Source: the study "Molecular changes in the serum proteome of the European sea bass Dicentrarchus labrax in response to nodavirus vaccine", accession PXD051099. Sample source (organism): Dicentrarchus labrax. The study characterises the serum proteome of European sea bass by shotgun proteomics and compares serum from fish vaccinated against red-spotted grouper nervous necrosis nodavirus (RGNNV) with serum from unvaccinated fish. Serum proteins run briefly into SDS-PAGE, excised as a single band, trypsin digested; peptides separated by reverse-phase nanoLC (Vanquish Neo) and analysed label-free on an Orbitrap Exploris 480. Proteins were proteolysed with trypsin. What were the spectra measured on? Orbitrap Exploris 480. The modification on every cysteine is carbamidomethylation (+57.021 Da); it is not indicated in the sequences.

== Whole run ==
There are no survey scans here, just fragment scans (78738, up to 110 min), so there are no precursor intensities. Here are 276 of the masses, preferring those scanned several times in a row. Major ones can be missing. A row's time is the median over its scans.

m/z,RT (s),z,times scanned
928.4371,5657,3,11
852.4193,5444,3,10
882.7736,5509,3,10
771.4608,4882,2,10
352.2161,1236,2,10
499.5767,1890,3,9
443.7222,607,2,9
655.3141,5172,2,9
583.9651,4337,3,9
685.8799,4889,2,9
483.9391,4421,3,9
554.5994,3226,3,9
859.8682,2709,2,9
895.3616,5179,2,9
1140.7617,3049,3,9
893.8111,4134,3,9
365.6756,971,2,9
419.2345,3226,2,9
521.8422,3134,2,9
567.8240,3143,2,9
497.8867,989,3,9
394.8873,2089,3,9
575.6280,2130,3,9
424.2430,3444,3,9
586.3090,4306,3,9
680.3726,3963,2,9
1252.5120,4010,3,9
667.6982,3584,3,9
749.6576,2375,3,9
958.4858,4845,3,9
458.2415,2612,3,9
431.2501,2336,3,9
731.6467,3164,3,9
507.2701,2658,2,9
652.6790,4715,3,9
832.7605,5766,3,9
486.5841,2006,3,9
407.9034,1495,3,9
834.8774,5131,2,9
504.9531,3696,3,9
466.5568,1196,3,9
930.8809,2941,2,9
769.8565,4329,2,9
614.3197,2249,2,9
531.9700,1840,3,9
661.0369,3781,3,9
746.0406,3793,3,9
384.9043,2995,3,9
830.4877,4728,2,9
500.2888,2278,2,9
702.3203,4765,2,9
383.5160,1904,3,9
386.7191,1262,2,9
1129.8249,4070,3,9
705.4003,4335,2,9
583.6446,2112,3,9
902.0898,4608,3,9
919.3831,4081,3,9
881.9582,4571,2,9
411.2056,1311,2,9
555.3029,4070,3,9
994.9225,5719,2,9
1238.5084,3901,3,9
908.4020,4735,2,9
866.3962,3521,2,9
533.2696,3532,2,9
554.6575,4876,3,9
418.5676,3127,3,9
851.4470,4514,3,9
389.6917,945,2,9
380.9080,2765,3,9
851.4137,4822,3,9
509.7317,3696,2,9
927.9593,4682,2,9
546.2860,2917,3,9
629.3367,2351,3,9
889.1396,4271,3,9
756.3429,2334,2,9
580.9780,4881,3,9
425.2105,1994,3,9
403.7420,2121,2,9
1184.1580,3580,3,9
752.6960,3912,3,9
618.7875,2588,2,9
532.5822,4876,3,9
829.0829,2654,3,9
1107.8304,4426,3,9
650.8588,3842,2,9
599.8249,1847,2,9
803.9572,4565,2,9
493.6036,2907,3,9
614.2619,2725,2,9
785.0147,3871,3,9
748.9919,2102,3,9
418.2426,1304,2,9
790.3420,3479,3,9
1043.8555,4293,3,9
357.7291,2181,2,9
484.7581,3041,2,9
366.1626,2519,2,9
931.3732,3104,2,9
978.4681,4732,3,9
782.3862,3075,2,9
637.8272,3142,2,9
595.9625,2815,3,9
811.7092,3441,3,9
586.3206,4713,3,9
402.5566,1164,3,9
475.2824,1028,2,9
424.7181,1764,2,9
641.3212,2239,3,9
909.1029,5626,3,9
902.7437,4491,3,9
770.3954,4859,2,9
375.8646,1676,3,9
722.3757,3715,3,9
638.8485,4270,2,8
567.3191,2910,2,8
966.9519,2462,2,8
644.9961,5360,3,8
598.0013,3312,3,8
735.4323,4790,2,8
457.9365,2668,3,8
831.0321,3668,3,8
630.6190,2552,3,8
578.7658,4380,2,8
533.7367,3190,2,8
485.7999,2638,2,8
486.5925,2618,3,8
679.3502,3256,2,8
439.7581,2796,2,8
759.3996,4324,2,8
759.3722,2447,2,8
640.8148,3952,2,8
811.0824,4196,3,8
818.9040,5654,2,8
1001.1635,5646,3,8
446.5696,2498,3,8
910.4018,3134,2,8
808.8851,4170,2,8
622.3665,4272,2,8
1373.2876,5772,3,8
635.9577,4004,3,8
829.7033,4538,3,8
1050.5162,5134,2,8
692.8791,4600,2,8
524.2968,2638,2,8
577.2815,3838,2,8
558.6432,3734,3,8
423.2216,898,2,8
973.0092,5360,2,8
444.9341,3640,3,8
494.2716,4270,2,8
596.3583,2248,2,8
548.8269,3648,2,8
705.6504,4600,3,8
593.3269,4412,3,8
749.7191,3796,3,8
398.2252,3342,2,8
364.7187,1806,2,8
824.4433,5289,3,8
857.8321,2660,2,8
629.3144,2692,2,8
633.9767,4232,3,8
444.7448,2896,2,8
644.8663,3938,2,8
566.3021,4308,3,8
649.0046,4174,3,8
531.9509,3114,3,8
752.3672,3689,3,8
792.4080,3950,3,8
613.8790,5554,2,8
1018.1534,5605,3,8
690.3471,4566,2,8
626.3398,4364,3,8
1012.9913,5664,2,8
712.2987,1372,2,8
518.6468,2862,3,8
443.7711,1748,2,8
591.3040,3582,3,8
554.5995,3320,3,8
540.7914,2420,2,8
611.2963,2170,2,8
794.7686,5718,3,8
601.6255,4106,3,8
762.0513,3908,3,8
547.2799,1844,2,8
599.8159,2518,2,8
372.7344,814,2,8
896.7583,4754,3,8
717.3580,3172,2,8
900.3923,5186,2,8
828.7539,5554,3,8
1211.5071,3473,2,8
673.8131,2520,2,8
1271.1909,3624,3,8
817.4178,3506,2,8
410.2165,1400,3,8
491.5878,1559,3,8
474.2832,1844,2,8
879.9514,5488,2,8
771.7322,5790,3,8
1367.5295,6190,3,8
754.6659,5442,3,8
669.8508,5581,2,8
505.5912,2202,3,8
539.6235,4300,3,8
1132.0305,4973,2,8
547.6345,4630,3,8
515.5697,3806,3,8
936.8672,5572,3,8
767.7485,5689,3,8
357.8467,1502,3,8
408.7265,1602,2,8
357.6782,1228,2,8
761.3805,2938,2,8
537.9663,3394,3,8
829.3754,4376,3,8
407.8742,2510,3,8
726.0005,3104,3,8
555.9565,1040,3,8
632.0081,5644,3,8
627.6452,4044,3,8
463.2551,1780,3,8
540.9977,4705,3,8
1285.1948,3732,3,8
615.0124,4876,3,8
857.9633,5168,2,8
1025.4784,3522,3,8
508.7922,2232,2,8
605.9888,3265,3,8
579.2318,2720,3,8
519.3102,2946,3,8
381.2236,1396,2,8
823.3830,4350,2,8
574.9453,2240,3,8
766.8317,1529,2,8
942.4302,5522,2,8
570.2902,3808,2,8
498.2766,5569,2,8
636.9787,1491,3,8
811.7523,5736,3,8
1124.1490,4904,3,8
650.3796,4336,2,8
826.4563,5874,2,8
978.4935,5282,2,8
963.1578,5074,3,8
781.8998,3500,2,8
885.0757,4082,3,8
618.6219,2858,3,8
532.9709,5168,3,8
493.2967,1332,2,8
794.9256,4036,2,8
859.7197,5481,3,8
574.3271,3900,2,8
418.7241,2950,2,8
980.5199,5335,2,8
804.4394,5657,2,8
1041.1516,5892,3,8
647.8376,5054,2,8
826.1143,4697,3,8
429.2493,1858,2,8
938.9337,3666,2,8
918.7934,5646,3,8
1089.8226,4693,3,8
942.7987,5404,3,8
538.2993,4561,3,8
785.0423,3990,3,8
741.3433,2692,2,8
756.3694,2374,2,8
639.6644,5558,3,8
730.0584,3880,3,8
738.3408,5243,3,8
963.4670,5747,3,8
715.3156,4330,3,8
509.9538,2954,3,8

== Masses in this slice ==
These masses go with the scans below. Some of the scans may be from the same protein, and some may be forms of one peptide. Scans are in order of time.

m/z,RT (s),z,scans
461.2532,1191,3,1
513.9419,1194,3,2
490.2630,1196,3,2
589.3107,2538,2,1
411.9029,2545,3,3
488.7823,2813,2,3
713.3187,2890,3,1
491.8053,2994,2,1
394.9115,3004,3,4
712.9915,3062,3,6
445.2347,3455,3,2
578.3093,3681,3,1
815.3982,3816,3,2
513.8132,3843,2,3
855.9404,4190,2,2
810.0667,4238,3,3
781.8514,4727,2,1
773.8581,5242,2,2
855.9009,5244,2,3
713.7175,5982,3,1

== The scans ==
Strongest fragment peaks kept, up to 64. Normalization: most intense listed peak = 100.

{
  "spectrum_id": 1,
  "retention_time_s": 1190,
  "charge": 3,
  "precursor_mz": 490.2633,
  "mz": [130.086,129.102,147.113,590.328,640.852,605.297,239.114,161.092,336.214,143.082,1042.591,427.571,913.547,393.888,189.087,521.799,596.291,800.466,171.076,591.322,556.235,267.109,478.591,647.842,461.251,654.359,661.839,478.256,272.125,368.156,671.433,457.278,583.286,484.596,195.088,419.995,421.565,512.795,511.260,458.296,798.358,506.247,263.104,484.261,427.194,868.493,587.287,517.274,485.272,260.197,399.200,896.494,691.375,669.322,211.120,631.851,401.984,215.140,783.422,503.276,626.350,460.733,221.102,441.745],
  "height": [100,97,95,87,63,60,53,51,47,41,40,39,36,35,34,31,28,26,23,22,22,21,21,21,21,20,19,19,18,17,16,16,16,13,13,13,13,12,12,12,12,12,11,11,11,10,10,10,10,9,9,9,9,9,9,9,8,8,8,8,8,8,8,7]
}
Fragment annotation: y1 147.113 | y2 260.197 | y4 458.296 | y6 2+ 336.214 | y7 800.466 | y8 913.547 | y8 2+ 457.278 | y9 1042.591 | y9 2+ 521.799 | y10 2+ 590.328 | y10 3+ 393.888 | y11 2+ 640.852 | y11 3+ 427.571 | y12 2+ 691.375 | y12 3+ 461.251 | b2 189.087 | b4 427.194 | b5 556.235 | b6 669.322 | b7 798.358 | b9 2+ 506.247 | b11 2+ 605.297 | b12 2+ 661.839 | y1-H2O 129.102 | y1-NH3 130.086 | y9-H2O 2+ 512.795 | y11-H2O 2+ 631.851 | b2-H2O 171.076 | b3-H2O 272.125 | b11-H2O 2+ 596.291 | a2 161.092 | a4 399.200 | parent-H2O 3+ 484.261 | TH-CO internal 211.120 | TI internal 215.140 | TH-H2O internal 221.102 | TH internal 239.114 | HE internal 267.109 | THE internal 368.156 | parent-H2O 3+ isotope 484.596
Call: STTHELEGRPTIK
Chance of being right: 99%
Alternative assignments: n/a
Source protein: Vitellogenin domain-containing protein (pum2, A0A8C4GTF6)

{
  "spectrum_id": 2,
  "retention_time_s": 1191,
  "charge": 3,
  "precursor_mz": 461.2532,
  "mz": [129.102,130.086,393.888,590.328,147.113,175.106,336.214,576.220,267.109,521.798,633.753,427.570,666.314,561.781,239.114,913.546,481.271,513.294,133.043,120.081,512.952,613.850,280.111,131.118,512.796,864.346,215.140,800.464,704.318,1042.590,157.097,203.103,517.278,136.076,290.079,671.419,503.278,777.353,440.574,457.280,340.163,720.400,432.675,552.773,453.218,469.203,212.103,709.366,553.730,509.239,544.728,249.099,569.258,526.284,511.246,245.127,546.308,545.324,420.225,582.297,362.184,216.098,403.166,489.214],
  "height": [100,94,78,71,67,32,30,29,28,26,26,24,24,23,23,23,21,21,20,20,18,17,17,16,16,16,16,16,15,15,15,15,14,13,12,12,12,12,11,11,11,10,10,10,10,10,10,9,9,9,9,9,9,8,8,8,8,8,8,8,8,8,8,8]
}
Compared with scan 1, the neutral mass is about 87.03 Da lighter. Recurring here: scan 1's y7, y8, y8 2+, y9, y9 2+, y10 2+, y10 3+ and y11 3+. Moved by the same mass, divided by the ion's charge: that scan's b4 to 340.163 (b3 here), b5 to 469.203 (b4 here), b11 2+ to 561.781 (b10 2+ here).
Fragment annotation: y1 147.113 | y6 671.419 | y6 2+ 336.214 | y7 800.464 | y8 913.546 | y8 2+ 457.280 | y9 1042.590 | y9 2+ 521.798 | y10 2+ 590.328 | y10 3+ 393.888 | y11 3+ 427.570 | b2 203.103 | b3 340.163 | b4 469.203 | b10 2+ 561.781 | y1-H2O 129.102 | y1-NH3 130.086 | y9-H2O 2+ 512.796 | b10-H2O 2+ 552.773 | a2 175.106 | HELE internal 509.239 | y9-H2O 2+ isotope 513.294
Call: TTHELEGRPTIK
Chance of being right: 99%
Alternative assignments: n/a
Source protein: Vitellogenin domain-containing protein (pum2, A0A8C4GTF6)

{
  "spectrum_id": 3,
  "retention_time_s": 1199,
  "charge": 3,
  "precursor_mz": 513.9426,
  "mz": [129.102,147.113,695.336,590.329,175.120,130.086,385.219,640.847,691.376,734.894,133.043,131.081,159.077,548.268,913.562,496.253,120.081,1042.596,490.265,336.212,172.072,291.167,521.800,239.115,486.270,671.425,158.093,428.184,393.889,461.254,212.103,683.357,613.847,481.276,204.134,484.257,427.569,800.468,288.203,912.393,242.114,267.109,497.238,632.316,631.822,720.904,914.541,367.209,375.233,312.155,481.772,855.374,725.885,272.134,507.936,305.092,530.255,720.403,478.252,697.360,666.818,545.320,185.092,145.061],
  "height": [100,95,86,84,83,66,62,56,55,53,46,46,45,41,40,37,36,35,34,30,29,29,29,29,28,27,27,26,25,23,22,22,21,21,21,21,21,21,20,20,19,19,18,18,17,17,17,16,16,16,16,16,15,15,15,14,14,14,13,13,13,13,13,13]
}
Against scan 1, the neutral mass is about 71.04 Da heavier. The peaks in common include scan 1's y8, y9, y9 2+, y10 2+, y11 2+, y11 3+, y12 2+ and y12 3+. Moved by the same mass, divided by the ion's charge: that scan's b12 2+ to 697.360 (b13 2+ here).
Fragment annotation: y1 147.113 | y6 671.425 | y6 2+ 336.212 | y7 800.468 | y8 913.562 | y9 1042.596 | y9 2+ 521.800 | y10 2+ 590.329 | y11 2+ 640.847 | y11 3+ 427.569 | y12 2+ 691.376 | y12 3+ 461.254 | y13 2+ 734.894 | y13 3+ 490.265 | b2 159.077 | b13 2+ 697.360 | y1-H2O 129.102 | y1-NH3 130.086 | y13-H2O 2+ 725.885 | b3-H2O 242.114 | b12-H2O 2+ 631.822 | a2 131.081 | parent-H2O 3+ 507.936
Call: ASTTHELEGRPTIK
Chance of being right: 99%
Alternative assignments: n/a
Source protein: Vitellogenin domain-containing protein (pum2, A0A8C4GTF6)

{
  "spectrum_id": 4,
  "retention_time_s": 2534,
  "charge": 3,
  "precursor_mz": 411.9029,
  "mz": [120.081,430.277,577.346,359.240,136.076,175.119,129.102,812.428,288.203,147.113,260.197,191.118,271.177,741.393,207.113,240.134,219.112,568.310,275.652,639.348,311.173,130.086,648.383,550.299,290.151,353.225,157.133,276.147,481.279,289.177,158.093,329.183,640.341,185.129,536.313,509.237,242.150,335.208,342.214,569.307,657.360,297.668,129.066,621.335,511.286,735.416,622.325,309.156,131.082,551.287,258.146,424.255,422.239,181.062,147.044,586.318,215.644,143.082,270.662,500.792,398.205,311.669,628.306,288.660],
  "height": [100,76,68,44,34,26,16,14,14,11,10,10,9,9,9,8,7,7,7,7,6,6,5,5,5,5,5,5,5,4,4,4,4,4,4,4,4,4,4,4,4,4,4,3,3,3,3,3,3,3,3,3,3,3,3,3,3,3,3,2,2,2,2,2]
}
Fragment annotation: y1 175.119 | y2 288.203 | y3 359.240 | y4 430.277 | y4 2+ 215.644 | y5 577.346 | y5 2+ 289.177 | y6 648.383 | y7 735.416 | b2 258.146 | b5 586.318 | b6 657.360 | b6 2+ 329.183 | y1-NH3 158.093 | y2-NH3 271.177 | y3-NH3 342.214 | b2-H2O 240.134 | b4-H2O 481.279 | b5-H2O 568.310 | b6-H2O 639.348 | AA internal 143.082 | AL-CO internal 157.133 | AL internal 185.129 | AF-CO internal 191.118 | AF internal 219.112 | IQ internal 242.150 | AFA internal 290.151 | Imm-F 120.081
Call: EKIQSAFAALR
Chance of being right: 99%
Alternative assignments: n/a
Source protein: Vitellogenin domain-containing protein (pum2, A0A8C4GTF6)

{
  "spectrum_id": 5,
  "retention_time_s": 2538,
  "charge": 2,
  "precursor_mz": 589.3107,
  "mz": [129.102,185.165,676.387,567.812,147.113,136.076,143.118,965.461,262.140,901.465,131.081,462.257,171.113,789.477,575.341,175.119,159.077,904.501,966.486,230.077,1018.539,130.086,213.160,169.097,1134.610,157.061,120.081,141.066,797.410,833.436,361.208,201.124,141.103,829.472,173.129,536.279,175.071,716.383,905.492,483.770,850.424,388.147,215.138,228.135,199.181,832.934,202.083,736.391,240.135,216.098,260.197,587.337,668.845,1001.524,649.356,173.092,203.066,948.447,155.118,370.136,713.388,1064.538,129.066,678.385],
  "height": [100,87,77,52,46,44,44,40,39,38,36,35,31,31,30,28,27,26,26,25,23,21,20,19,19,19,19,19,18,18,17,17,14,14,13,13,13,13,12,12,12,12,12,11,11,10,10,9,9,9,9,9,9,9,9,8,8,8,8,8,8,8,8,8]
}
Fragment annotation: y1 147.113 | y2 260.197 | y4 536.279 | y5 649.356 | y6 736.391 | y8 965.461 | y9 1064.538 | b2 213.160 | y1-H2O 129.102 | y1-NH3 130.086 | y8-CH4SO 901.465 | a2 185.165
Call: LVDNSIEM(ox)LK
Chance of being right: 99%
Alternative assignments: n/a
Source protein: Vitellogenin domain-containing protein (pum2, A0A8C4GTF6)
Probable second peptide in the scan: GTNDLTLTVDK/2 at m/z 588.81, with b2 159.077 | y2 262.140 | y3 361.208 | b4 388.147 | y4 462.257 | y5 575.341 | y6 676.387 | y7 789.477 | y8 904.501 | y9 1018.539

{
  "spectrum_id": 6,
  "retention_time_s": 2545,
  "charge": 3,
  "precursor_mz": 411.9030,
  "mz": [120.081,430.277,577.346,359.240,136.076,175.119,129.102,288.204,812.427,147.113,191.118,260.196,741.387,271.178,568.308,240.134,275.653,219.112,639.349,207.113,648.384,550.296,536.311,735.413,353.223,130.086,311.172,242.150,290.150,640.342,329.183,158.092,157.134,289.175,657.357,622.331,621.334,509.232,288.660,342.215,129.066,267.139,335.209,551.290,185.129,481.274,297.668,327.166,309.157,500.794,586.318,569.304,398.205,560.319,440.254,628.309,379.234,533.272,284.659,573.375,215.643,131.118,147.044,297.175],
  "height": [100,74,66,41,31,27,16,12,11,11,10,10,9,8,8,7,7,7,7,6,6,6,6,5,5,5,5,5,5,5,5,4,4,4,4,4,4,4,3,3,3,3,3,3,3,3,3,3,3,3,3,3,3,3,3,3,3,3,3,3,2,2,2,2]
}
Same precursor as scan 4 and at about the same time. The peaks in common include that scan's y2, y3, y4, y4 2+, y5, y5 2+, y6 and y7.
Fragment annotation: y1 175.119 | y2 288.204 | y3 359.240 | y4 430.277 | y4 2+ 215.643 | y5 577.346 | y5 2+ 289.175 | y6 648.384 | y7 735.413 | b5 586.318 | b6 657.357 | b6 2+ 329.183 | y1-NH3 158.092 | y2-NH3 271.178 | y3-NH3 342.215 | y5-NH3 560.319 | b2-H2O 240.134 | b3-H2O 353.223 | b4-H2O 481.274 | b5-H2O 568.308 | b5-H2O 2+ 284.659 | b6-H2O 639.349 | AL-CO internal 157.134 | AL internal 185.129 | AF-CO internal 191.118 | AF internal 219.112 | IQ internal 242.150 | AFA internal 290.150 | Imm-F 120.081
Call: EKIQSAFAALR
Chance of being right: 99%
Alternative assignments: n/a
Source protein: Vitellogenin domain-containing protein (pum2, A0A8C4GTF6)

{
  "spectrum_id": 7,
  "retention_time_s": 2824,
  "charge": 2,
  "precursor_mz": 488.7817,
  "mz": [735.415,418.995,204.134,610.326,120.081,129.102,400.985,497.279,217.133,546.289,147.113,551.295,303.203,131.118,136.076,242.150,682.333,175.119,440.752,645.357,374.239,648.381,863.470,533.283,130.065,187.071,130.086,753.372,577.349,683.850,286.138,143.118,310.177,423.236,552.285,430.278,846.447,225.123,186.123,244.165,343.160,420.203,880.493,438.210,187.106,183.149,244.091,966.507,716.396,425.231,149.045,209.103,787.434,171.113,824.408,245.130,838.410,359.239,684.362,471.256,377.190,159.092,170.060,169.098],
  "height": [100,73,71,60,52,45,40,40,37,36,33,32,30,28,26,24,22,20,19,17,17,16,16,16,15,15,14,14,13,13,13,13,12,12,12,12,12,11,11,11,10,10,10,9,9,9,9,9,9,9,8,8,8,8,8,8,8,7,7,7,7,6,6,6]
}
Compared with scan 4, the neutral mass is about 257.14 Da lighter. The peaks in common include that scan's y1, y3, y4, y5, y6 and y7.
Fragment annotation: y1 175.119 | y3 359.239 | y4 430.278 | y5 577.349 | y6 648.381 | y7 735.415 | y8 863.470 | b2 242.150 | y8-NH3 846.447 | y8-H2O 2+ 423.236 | b2-NH3 225.123 | Imm-F 120.081
Call: IQSAFAALR
Chance of being right: 99%
Alternative assignments: n/a
Source protein: Vitellogenin domain-containing protein (pum2, A0A8C4GTF6)

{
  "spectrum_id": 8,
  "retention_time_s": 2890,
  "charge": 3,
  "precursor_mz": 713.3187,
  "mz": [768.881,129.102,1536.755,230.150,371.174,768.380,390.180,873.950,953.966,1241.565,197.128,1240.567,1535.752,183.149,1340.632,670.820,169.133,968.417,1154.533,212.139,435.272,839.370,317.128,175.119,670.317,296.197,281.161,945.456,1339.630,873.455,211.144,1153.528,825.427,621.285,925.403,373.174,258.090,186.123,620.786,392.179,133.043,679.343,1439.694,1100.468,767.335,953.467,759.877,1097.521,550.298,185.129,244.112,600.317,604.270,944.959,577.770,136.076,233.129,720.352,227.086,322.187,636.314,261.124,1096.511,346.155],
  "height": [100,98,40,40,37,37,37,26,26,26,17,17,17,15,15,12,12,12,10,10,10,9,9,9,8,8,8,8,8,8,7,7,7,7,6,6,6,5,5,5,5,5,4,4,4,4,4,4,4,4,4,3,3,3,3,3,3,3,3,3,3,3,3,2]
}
Fragment annotation: y1 175.119 | y5 604.270 | y6 767.335 | y8 925.403 | b9 1100.468 | a2 186.123 | Imm-Y 136.076
Call: VNEHTFDQEISAYN(deam)NAER
Chance of being right: 20%
Alternative assignments: VNEHTFDQEISAYNN(deam)AER (20%)
The peaks do not settle the modification site.
Source protein: Vitellogenin domain-containing protein (pum2, A0A8C4GTF6), if the peptide is right

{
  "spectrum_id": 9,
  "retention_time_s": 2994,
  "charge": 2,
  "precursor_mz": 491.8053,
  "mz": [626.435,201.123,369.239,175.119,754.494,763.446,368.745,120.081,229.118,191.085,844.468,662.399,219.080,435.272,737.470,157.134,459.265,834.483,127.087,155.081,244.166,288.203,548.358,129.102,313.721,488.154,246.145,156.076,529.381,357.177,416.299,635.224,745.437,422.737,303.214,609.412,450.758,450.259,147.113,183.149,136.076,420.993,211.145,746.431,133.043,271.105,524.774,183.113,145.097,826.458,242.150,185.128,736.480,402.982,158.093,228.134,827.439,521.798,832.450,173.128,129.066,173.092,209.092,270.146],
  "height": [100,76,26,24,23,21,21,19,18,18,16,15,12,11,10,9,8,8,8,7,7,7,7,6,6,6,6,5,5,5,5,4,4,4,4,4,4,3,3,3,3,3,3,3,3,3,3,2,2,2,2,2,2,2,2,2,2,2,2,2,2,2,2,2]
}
Fragment annotation: y1 175.119 | y2 303.214 | y3 416.299 | y4 529.381 | y5 626.435 | y5 2+ 313.721 | y6 754.494 | b2 229.118 | b3 357.177 | y1-NH3 158.093 | y5-NH3 609.412 | y6-NH3 737.470 | y6-NH3 2+ 369.239 | a2 201.123 | PL-CO internal 183.149 | PL internal 211.145 | IQ internal 242.150
Call: DIQPLLKR
Chance of being right: 99%
Alternative assignments: n/a
Source protein: Vitellogenin domain-containing protein (pum2, A0A8C4GTF6)

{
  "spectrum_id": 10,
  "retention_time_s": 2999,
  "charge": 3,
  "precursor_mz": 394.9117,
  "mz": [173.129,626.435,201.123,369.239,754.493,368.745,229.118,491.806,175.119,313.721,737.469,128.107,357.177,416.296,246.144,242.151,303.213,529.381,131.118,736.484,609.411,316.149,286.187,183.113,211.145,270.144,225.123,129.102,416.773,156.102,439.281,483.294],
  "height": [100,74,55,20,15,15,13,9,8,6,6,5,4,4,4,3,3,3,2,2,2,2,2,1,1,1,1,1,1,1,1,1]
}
Compared with scan 9, this peptide measures about 200.12 Da heavier. The peaks in common include that scan's y1, y2, y3, y4, y5, y5 2+ and y6.
Fragment annotation: y1 175.119 | y2 303.213 | y3 416.296 | y4 529.381 | y5 626.435 | y5 2+ 313.721 | y6 754.493 | y8 2+ 491.806 | b2 201.123 | b3 316.149 | y2-NH3 286.187 | y5-NH3 609.411 | y6-NH3 737.469 | y6-NH3 2+ 369.239 | y8-NH3 2+ 483.294 | b2-H2O 183.113 | a2 173.129 | PL internal 211.145 | ID internal 229.118 | IQ internal 242.151 | DIQ internal 357.177
Call: SIDIQPLLKR
Chance of being right: 99%
Alternative assignments: n/a
Source protein: Vitellogenin domain-containing protein (pum2, A0A8C4GTF6)

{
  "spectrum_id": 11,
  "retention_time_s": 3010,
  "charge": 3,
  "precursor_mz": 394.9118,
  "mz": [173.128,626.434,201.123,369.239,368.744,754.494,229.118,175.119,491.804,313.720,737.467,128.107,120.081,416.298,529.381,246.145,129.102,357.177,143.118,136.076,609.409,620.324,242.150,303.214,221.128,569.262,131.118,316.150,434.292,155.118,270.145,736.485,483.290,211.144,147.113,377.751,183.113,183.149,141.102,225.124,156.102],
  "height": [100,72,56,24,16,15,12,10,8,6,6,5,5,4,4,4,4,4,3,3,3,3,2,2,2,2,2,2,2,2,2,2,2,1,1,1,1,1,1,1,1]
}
The same precursor as scan 10 and at about the same time. The peaks in common include that scan's y1, y2, y3, y4, y5, y5 2+, y6 and y8 2+.
Fragment annotation: y1 175.119 | y2 303.214 | y3 416.298 | y4 529.381 | y5 626.434 | y5 2+ 313.720 | y6 754.494 | y6 2+ 377.751 | y7 2+ 434.292 | y8 2+ 491.804 | b2 201.123 | b3 316.150 | y5-NH3 609.409 | y6-NH3 737.467 | y6-NH3 2+ 369.239 | y8-NH3 2+ 483.290 | b2-H2O 183.113 | a2 173.128 | PL-CO internal 183.149 | PL internal 211.144 | ID internal 229.118 | IQ internal 242.150 | DIQ internal 357.177
Call: SIDIQPLLKR
Chance of being right: 99%
Alternative assignments: n/a
Source protein: Vitellogenin domain-containing protein (pum2, A0A8C4GTF6)

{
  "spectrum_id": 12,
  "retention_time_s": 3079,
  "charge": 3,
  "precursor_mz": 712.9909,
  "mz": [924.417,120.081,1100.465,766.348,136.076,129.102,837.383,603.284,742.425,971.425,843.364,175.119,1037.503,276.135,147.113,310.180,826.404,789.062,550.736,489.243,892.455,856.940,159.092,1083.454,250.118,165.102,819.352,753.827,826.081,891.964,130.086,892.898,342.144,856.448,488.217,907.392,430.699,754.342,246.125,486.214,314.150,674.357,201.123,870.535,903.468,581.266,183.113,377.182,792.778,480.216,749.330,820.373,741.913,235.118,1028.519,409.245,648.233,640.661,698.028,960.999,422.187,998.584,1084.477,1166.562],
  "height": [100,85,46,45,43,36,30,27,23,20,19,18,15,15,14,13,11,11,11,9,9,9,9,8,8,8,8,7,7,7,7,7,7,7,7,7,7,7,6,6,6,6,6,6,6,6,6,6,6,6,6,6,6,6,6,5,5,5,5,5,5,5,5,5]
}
Fragment annotation: y1 175.119 | y4 489.243 | y5 603.284 | y6 766.348 | y7 837.383 | y8 924.417 | y9 1037.503 | b4 480.216 | b5 581.266 | b7 843.364 | b7 2+ 422.187 | b8 971.425 | b8 2+ 486.214 | b9 1100.465 | b9 2+ 550.736 | y8-NH3 907.392 | IS-H2O internal 183.113 | IS internal 201.123 | Imm-F 120.081 | Imm-Y 136.076
Call: VNEHTFDQEISAYNNAER
Chance of being right: 99%
Alternative assignments: n/a
Source protein: Vitellogenin domain-containing protein (pum2, A0A8C4GTF6)

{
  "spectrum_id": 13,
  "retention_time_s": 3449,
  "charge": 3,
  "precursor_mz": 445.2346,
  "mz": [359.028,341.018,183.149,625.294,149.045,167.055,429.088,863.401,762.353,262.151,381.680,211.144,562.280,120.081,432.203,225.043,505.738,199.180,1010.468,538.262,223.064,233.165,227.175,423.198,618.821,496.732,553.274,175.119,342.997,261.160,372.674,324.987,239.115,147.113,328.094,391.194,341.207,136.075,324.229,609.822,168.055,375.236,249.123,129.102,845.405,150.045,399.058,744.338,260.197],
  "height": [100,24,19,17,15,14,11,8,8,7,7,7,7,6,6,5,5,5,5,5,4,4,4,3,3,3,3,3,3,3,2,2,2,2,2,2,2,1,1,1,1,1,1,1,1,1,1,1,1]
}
Fragment annotation: y1 175.119 | y2 262.151 | y3 391.194 | y4 538.262 | y5 625.294 | y6 762.353 | y6 2+ 381.680 | y7 863.401 | y7 2+ 432.203 | y8 1010.468 | y8 2+ 505.738 | y9 2+ 562.280 | y10 2+ 618.821 | b2 211.144 | b3 324.229 | y6-H2O 744.338 | y6-H2O 2+ 372.674 | y7-H2O 2+ 423.198 | y8-H2O 2+ 496.732 | y9-H2O 2+ 553.274 | y10-H2O 2+ 609.822 | a2 183.149 | Imm-F 120.081
Call: PLLFTHSFESR
Chance of being right: 99%
Alternative assignments: n/a
Source protein: Vitellogenin domain-containing protein (pum2, A0A8C4GTF6)

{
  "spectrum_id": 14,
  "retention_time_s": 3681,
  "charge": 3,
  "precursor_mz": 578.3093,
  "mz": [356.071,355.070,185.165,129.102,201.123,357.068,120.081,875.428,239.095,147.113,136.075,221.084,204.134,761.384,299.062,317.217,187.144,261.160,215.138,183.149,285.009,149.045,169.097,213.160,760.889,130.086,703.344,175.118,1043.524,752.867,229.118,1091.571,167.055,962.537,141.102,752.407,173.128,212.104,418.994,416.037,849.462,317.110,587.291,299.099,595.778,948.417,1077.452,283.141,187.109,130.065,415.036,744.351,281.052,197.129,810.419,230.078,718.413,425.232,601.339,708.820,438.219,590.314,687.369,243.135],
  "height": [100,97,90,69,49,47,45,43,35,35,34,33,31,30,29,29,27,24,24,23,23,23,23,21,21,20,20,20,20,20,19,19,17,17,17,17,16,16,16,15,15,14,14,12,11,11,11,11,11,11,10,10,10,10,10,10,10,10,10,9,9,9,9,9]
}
Compared with scan 5, this peptide measures about 555.30 Da heavier. Recurring here: that scan's b2 and y1. Moved by the same mass: that scan's y4 to 1091.571 (y9 here).
Fragment annotation: y1 147.113 | y5 590.314 | y6 718.413 | y8 962.537 | y9 1091.571 | y13 2+ 760.889 | y14 2+ 810.419 | b2 213.160 | y1-H2O 129.102 | y1-NH3 130.086 | a2 185.165 | y13 2+ isotope 761.384
Call: LVDNSIEMLKDINTK
Chance of being right: 98%
Alternative assignments: n/a
Source protein: Vitellogenin domain-containing protein (pum2, A0A8C4GTF6)

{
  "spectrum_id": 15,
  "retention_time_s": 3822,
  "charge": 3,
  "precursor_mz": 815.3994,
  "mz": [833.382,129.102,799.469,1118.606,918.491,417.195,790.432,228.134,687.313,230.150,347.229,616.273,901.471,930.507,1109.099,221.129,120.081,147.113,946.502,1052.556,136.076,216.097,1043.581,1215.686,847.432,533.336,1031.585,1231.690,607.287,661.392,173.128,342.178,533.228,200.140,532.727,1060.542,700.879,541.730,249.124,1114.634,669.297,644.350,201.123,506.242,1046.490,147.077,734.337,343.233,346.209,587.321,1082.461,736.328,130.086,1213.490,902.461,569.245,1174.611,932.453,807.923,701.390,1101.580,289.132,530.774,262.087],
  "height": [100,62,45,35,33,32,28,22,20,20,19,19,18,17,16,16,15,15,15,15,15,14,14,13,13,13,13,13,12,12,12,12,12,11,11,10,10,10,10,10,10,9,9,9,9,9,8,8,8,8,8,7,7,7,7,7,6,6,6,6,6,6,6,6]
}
Fragment annotation: y1 147.113 | y3 347.229 | y5 533.336 | y6 661.392 | y7 790.432 | y8 918.491 | y9 1031.585 | y10 1118.606 | y11 1231.690 | b2 216.097 | b9 1082.461 | b9 2+ 541.730 | b10 1213.490 | y1-H2O 129.102 | y1-NH3 130.086 | y6-NH3 644.350 | y8-NH3 901.471 | y10-NH3 1101.580 | y15-NH3 2+ 847.432 | b9-H2O 2+ 532.727 | b9-NH3 2+ 533.228 | Imm-F 120.081
Call: TNM(ox)ENKFNSMLSLQEQSVSLK
Chance of being right: 98%
Alternative assignments: n/a
Source protein: Vitellogenin domain-containing protein (pum2, A0A8C4GTF6)
Probable second peptide in the scan: TKISTNVEETKTALMPIVESVR/3 at m/z 816.11, with b2 230.150 | b3 343.233 | y7 799.469 | y8 930.507 | y10 1114.634 | y11 1215.686

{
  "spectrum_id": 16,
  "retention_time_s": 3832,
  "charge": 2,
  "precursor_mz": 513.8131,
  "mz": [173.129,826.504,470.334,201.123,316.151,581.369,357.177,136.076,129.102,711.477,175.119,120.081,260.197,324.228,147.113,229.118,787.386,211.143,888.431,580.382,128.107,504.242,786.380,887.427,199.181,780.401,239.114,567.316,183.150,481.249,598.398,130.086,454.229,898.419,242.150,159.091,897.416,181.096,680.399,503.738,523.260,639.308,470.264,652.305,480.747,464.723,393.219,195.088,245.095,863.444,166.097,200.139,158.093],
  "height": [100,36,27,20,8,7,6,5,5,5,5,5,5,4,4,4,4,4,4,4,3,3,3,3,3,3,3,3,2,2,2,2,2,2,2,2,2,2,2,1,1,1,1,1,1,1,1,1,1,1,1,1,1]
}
Relative to scan 10, the neutral mass is about 156.10 Da lighter. The peaks in common include that scan's b2 and b3. Shifted by that mass: that scan's y2 to 147.113 (y1 here), y3 to 260.197 (y2 here), y5 to 470.334 (y4 here), y6 to 598.398 (y5 here).
Fragment annotation: y1 147.113 | y2 260.197 | y4 470.334 | y5 598.398 | y6 711.477 | y7 826.504 | b2 201.123 | b3 316.151 | y1-H2O 129.102 | y1-NH3 130.086 | y5-NH3 581.369 | a2 173.129 | PL-CO internal 183.150 | PL internal 211.143 | ID internal 229.118 | IQ internal 242.150 | PLL internal 324.228 | DIQ internal 357.177 | DIQP internal 454.229 | IDIQ internal 470.264
Call: SIDIQPLLK
Chance of being right: 99%
Alternative assignments: n/a
Source protein: Vitellogenin domain-containing protein (pum2, A0A8C4GTF6)

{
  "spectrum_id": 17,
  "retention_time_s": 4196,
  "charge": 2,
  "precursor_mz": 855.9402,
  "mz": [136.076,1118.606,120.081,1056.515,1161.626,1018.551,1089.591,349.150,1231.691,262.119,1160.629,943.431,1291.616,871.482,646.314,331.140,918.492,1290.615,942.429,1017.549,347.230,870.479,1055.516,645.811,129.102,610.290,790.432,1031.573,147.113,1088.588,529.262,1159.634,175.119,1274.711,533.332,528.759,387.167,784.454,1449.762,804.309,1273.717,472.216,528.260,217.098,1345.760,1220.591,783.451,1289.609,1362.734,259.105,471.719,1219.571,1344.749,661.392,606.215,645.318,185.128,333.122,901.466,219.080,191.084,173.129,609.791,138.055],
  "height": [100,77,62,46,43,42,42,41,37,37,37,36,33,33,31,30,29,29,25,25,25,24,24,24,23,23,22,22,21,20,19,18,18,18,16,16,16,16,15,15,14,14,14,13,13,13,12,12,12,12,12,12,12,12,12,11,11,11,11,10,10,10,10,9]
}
Compared with scan 15, the neutral mass is about 733.31 Da lighter. The peaks in common include scan 15's y3, y5, y6, y7, y8, y9, y10 and y11. Shifted by that mass: that scan's b9 to 349.150 (b3 here).
Fragment annotation: y1 147.113 | y3 347.230 | y5 533.332 | y6 661.392 | y7 790.432 | y8 918.492 | y9 1031.573 | y10 1118.606 | y11 1231.691 | y12 1362.734 | y13 1449.762 | b2 262.119 | b3 349.150 | y1-H2O 129.102 | y8-NH3 901.466 | b3-H2O 331.140 | NSM internal 333.122 | Imm-F 120.081
Call: FNSMLSLQEQSVSLK
Chance of being right: 99%
Alternative assignments: n/a
Source protein: Vitellogenin domain-containing protein (pum2, A0A8C4GTF6)
Probable second peptide in the scan: RSPQAGSEELYALAAFSGTHTIVR/3 at m/z 854.44, with y1 175.119 | y7 783.451 | y8 870.479 | b9 942.429 | y9 1017.549 | b10 1055.516 | y10 1088.588 | b12 1289.609

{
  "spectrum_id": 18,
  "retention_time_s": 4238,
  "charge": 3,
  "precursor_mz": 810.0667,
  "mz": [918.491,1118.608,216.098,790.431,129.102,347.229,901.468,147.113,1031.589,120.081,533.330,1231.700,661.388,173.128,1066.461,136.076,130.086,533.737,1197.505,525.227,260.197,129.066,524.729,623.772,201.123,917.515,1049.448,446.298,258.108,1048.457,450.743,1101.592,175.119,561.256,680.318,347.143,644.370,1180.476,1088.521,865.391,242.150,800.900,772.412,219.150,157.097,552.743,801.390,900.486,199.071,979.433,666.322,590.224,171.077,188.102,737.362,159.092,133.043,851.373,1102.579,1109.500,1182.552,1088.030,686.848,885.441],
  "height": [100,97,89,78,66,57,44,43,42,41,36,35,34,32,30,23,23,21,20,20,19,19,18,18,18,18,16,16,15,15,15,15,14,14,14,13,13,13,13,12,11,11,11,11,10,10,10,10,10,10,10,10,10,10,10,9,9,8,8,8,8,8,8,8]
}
Compared with scan 15, this peptide measures about 16.00 Da lighter. Shared peaks include scan 15's y1, y3, y5, y6, y7, y8, y10 and y11. Shifted by that mass, divided by the ion's charge: scan 15's b9 to 1066.461, b9 2+ to 533.737, b10 to 1197.505.
Fragment annotation: y1 147.113 | y2 260.197 | y3 347.229 | y4 446.298 | y5 533.330 | y6 661.388 | y7 790.431 | y8 918.491 | y10 1118.608 | y11 1231.700 | b2 216.098 | b3 347.143 | b5 590.224 | b7 865.391 | b8 979.433 | b9 1066.461 | b9 2+ 533.737 | b10 1197.505 | y1-H2O 129.102 | y1-NH3 130.086 | y6-NH3 644.370 | y7-H2O 772.412 | y8-H2O 900.486 | y8-NH3 901.468 | y8-H2O 2+ 450.743 | y10-NH3 1101.592 | b2-NH3 199.071 | b9-H2O 1048.457 | b9-NH3 1049.448 | b9-H2O 2+ 524.729 | b9-NH3 2+ 525.227 | b10-NH3 1180.476 | a2 188.102 | LS-CO internal 173.128 | LS internal 201.123 | LQ internal 242.150 | QE internal 258.108 | Imm-F 120.081
Call: TNMENKFNSMLSLQEQSVSLK
Chance of being right: 99%
Alternative assignments: n/a
Source protein: Vitellogenin domain-containing protein (pum2, A0A8C4GTF6)

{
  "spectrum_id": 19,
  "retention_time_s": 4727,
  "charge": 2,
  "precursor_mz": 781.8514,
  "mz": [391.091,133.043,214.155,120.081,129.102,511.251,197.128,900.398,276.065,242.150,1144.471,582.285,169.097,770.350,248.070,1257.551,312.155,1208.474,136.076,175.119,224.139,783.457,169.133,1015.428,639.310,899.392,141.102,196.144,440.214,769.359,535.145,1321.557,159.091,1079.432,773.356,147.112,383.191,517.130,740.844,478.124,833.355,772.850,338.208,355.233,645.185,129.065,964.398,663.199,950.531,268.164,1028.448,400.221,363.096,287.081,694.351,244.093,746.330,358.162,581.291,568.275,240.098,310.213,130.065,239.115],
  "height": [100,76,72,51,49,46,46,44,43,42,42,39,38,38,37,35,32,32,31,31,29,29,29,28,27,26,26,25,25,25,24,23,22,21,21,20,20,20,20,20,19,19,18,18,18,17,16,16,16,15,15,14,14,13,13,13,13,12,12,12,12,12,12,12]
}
Fragment annotation: y1 175.119 | y5 746.330 | y6 833.355 | y7 964.398 | y8 1079.432 | y9 1208.474 | y10 1321.557 | b2 242.150 | b3 355.233 | y6-CH4SO 769.359 | y7-CH4SO 900.398 | y8-CH4SO 1015.428 | y9-CH4SO 1144.471 | y10-CH4SO 1257.551 | b2-H2O 224.139 | b3-NH3 338.208 | b5-H2O 581.291 | b5-NH3 582.285 | a2 214.155 | parent-H2O 2+ 772.850 | IED internal 358.162 | Imm-F 120.081 | Imm-Y 136.076 | parent-H2O 2+ isotope 773.356
Call: QLIEDMSNYFM(ox)R
Chance of being right: 98%
Alternative assignments: n/a
Source protein: Vitellogenin domain-containing protein (pum2, A0A8C4GTF6)

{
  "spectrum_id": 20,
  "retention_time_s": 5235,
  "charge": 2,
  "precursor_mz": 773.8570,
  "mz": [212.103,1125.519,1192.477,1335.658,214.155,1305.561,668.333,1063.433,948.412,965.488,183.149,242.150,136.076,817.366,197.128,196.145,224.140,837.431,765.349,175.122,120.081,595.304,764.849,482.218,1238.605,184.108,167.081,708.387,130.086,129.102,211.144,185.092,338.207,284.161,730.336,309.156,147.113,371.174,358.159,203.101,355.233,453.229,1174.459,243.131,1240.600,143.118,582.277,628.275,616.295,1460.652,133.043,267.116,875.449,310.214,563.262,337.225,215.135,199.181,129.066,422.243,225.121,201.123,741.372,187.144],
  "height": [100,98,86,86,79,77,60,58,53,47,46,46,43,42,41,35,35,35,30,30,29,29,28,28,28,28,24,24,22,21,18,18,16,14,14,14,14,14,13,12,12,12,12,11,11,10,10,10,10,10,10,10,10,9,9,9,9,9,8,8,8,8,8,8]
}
Relative to scan 19, the neutral mass is about 15.99 Da lighter. Recurring here: scan 19's b2, b3 and y1. Shifted by that mass: that scan's y7 to 948.412, y8 to 1063.433, y9 to 1192.477, y10 to 1305.561.
Fragment annotation: y1 175.122 | y3 453.229 | y4 616.295 | y7 948.412 | y8 1063.433 | y9 1192.477 | y10 1305.561 | b2 242.150 | b3 355.233 | b6 730.336 | b7 817.366 | y9-H2O 1174.459 | b2-H2O 224.140 | b2-NH3 225.121 | b3-H2O 337.225 | b3-NH3 338.207 | b5-NH3 582.277 | a2 214.155 | parent-H2O 2+ 764.849 | parent-NH3 2+ 765.349 | IED internal 358.159 | Imm-F 120.081 | Imm-Y 136.076
Call: QLIEDMSNYFMR
Chance of being right: 99%
Alternative assignments: n/a
Source protein: Vitellogenin domain-containing protein (pum2, A0A8C4GTF6)

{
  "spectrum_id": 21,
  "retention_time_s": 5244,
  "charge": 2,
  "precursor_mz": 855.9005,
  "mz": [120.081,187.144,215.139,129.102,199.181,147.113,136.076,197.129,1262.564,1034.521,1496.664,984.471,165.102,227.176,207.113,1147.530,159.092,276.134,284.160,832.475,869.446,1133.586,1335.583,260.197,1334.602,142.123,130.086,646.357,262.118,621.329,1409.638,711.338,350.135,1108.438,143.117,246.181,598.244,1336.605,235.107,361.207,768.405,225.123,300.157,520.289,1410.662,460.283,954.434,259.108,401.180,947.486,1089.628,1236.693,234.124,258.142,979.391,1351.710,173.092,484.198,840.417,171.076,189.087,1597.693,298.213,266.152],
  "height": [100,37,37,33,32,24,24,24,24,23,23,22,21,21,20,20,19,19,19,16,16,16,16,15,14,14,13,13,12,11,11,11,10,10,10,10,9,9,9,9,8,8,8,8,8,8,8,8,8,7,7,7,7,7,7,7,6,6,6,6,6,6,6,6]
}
Fragment annotation: y1 147.113 | y2 260.197 | y5 621.329 | y6 768.405 | y7 869.446 | y8 984.471 | y9 1147.530 | y10 1262.564 | y11 1409.638 | y12 1496.664 | b2 215.139 | y1-H2O 129.102 | y1-NH3 130.086 | b2-H2O 197.129 | b3-H2O 284.160 | a2 187.144 | TS-H2O internal 171.076 | TS internal 189.087 | SF-CO internal 207.113 | SF internal 235.107 | SFD internal 350.135 | Imm-F 120.081 | Imm-Y 136.076
Call: ITSFDYDTFTMELK
Chance of being right: 99%
Alternative assignments: n/a
Source protein: Vitellogenin domain-containing protein (pum2, A0A8C4GTF6)

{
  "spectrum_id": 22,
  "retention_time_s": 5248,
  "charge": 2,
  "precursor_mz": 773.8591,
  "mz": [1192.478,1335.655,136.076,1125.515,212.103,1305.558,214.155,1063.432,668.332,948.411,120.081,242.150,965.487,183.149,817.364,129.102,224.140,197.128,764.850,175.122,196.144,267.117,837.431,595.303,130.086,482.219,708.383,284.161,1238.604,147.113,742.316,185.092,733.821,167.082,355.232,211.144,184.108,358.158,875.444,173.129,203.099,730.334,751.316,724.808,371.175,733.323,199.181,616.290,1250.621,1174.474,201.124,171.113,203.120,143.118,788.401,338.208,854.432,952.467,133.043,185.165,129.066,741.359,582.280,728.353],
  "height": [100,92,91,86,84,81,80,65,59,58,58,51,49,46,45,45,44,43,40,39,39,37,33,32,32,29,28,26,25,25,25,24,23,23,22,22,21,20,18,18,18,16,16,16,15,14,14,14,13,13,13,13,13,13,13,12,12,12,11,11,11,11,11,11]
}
Same precursor as scan 20 and at about the same time. Recurring here: that scan's b6, b7, y1, y4, y7, y8, y9 and y10.
Fragment annotation: y1 175.122 | y4 616.290 | y7 948.411 | y8 1063.432 | y9 1192.478 | y10 1305.558 | b2 242.150 | b3 355.232 | b6 730.334 | b7 817.364 | y9-H2O 1174.474 | b2-H2O 224.140 | b3-NH3 338.208 | b5-NH3 582.280 | a2 214.155 | parent-H2O 2+ 764.850 | IED internal 358.158 | Imm-F 120.081 | Imm-Y 136.076
Call: QLIEDMSNYFMR
Chance of being right: 90%
Alternative assignments: n/a
Source protein: Vitellogenin domain-containing protein (pum2, A0A8C4GTF6)

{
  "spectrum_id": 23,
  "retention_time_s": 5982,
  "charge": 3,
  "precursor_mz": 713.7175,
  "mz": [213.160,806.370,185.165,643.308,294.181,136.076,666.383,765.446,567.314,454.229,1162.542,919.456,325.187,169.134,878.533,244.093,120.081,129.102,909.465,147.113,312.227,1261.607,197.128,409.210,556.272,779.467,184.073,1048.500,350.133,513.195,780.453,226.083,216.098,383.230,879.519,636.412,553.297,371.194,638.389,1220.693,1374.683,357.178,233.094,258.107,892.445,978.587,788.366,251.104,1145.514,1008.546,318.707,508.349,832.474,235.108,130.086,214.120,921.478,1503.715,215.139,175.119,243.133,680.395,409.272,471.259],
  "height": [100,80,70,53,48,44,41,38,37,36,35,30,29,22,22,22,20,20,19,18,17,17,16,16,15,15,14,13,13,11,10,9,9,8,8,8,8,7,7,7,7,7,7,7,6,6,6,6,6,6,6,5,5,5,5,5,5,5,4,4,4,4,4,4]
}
Fragment annotation: y1 147.113 | y2 294.181 | y3 409.210 | y4 556.272 | y5 643.308 | y6 806.370 | y7 919.456 | y8 1048.500 | y9 1162.542 | y10 1261.607 | y11 1374.683 | y12 1503.715 | b2 213.160 | b3 312.227 | b5 508.349 | b6 636.412 | b7 765.446 | b8 878.533 | b11 1220.693 | y1-H2O 129.102 | y1-NH3 130.086 | y6-H2O 788.366 | y9-NH3 1145.514 | a2 185.165 | VP-CO internal 169.134 | VP internal 197.128 | VN internal 214.120 | EL-CO internal 215.139 | NE-CO internal 216.098 | NE-H2O internal 226.083 | SF internal 235.108 | EL internal 243.133 | NE internal 244.093 | YS internal 251.104 | QE internal 258.107 | PVQ internal 325.187 | SFD internal 350.133 | VQE internal 357.178 | QEL internal 371.194 | PVQE internal 454.229 | YSFD internal 513.195 | PVQEL internal 567.314 | PVQELV internal 666.383 | Imm-F 120.081 | Imm-Y 136.076
Call: LVVPVQELVNELYSFDFK
Chance of being right: 99%
Alternative assignments: n/a
Source protein: Vitellogenin domain-containing protein (pum2, A0A8C4GTF6)

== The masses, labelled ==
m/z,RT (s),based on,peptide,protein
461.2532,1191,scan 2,TTHELEGRPTIK,pum2
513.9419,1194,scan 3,ASTTHELEGRPTIK,pum2
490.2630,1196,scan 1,STTHELEGRPTIK,pum2
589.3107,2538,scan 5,LVDNSIEM(ox)LK,pum2
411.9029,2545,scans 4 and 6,EKIQSAFAALR,pum2
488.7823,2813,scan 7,IQSAFAALR,pum2
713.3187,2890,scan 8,VNEHTFDQEISAYN(deam)NAER (only a guess),"pum2, if the peptide is right"
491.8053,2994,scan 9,DIQPLLKR,pum2
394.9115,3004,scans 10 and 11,SIDIQPLLKR,pum2
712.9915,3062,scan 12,VNEHTFDQEISAYNNAER,pum2
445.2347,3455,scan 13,PLLFTHSFESR,pum2
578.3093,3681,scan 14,LVDNSIEMLKDINTK,pum2
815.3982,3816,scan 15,TNM(ox)ENKFNSMLSLQEQSVSLK,pum2
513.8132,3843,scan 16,SIDIQPLLK,pum2
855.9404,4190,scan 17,FNSMLSLQEQSVSLK,pum2
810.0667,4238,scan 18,TNMENKFNSMLSLQEQSVSLK,pum2
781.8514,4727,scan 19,QLIEDMSNYFM(ox)R,pum2
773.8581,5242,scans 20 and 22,QLIEDMSNYFMR,pum2
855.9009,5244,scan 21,ITSFDYDTFTMELK,pum2
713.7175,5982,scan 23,LVVPVQELVNELYSFDFK,pum2

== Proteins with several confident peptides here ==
- Scans 1, 2, 3, 4, 5, 6, 7, 9, 10, 11, 12, 13, 14, 15, 16, 17, 18, 19, 20, 21, 22 and 23: 17 peptides of Vitellogenin domain-containing protein (pum2, A0A8C4GTF6). These scans cover residues 1864-1909, 1914-1931, 1991-2005, 2120-2170 and 2175-2188 of its 3268 residues. Scan 8 may belong here too.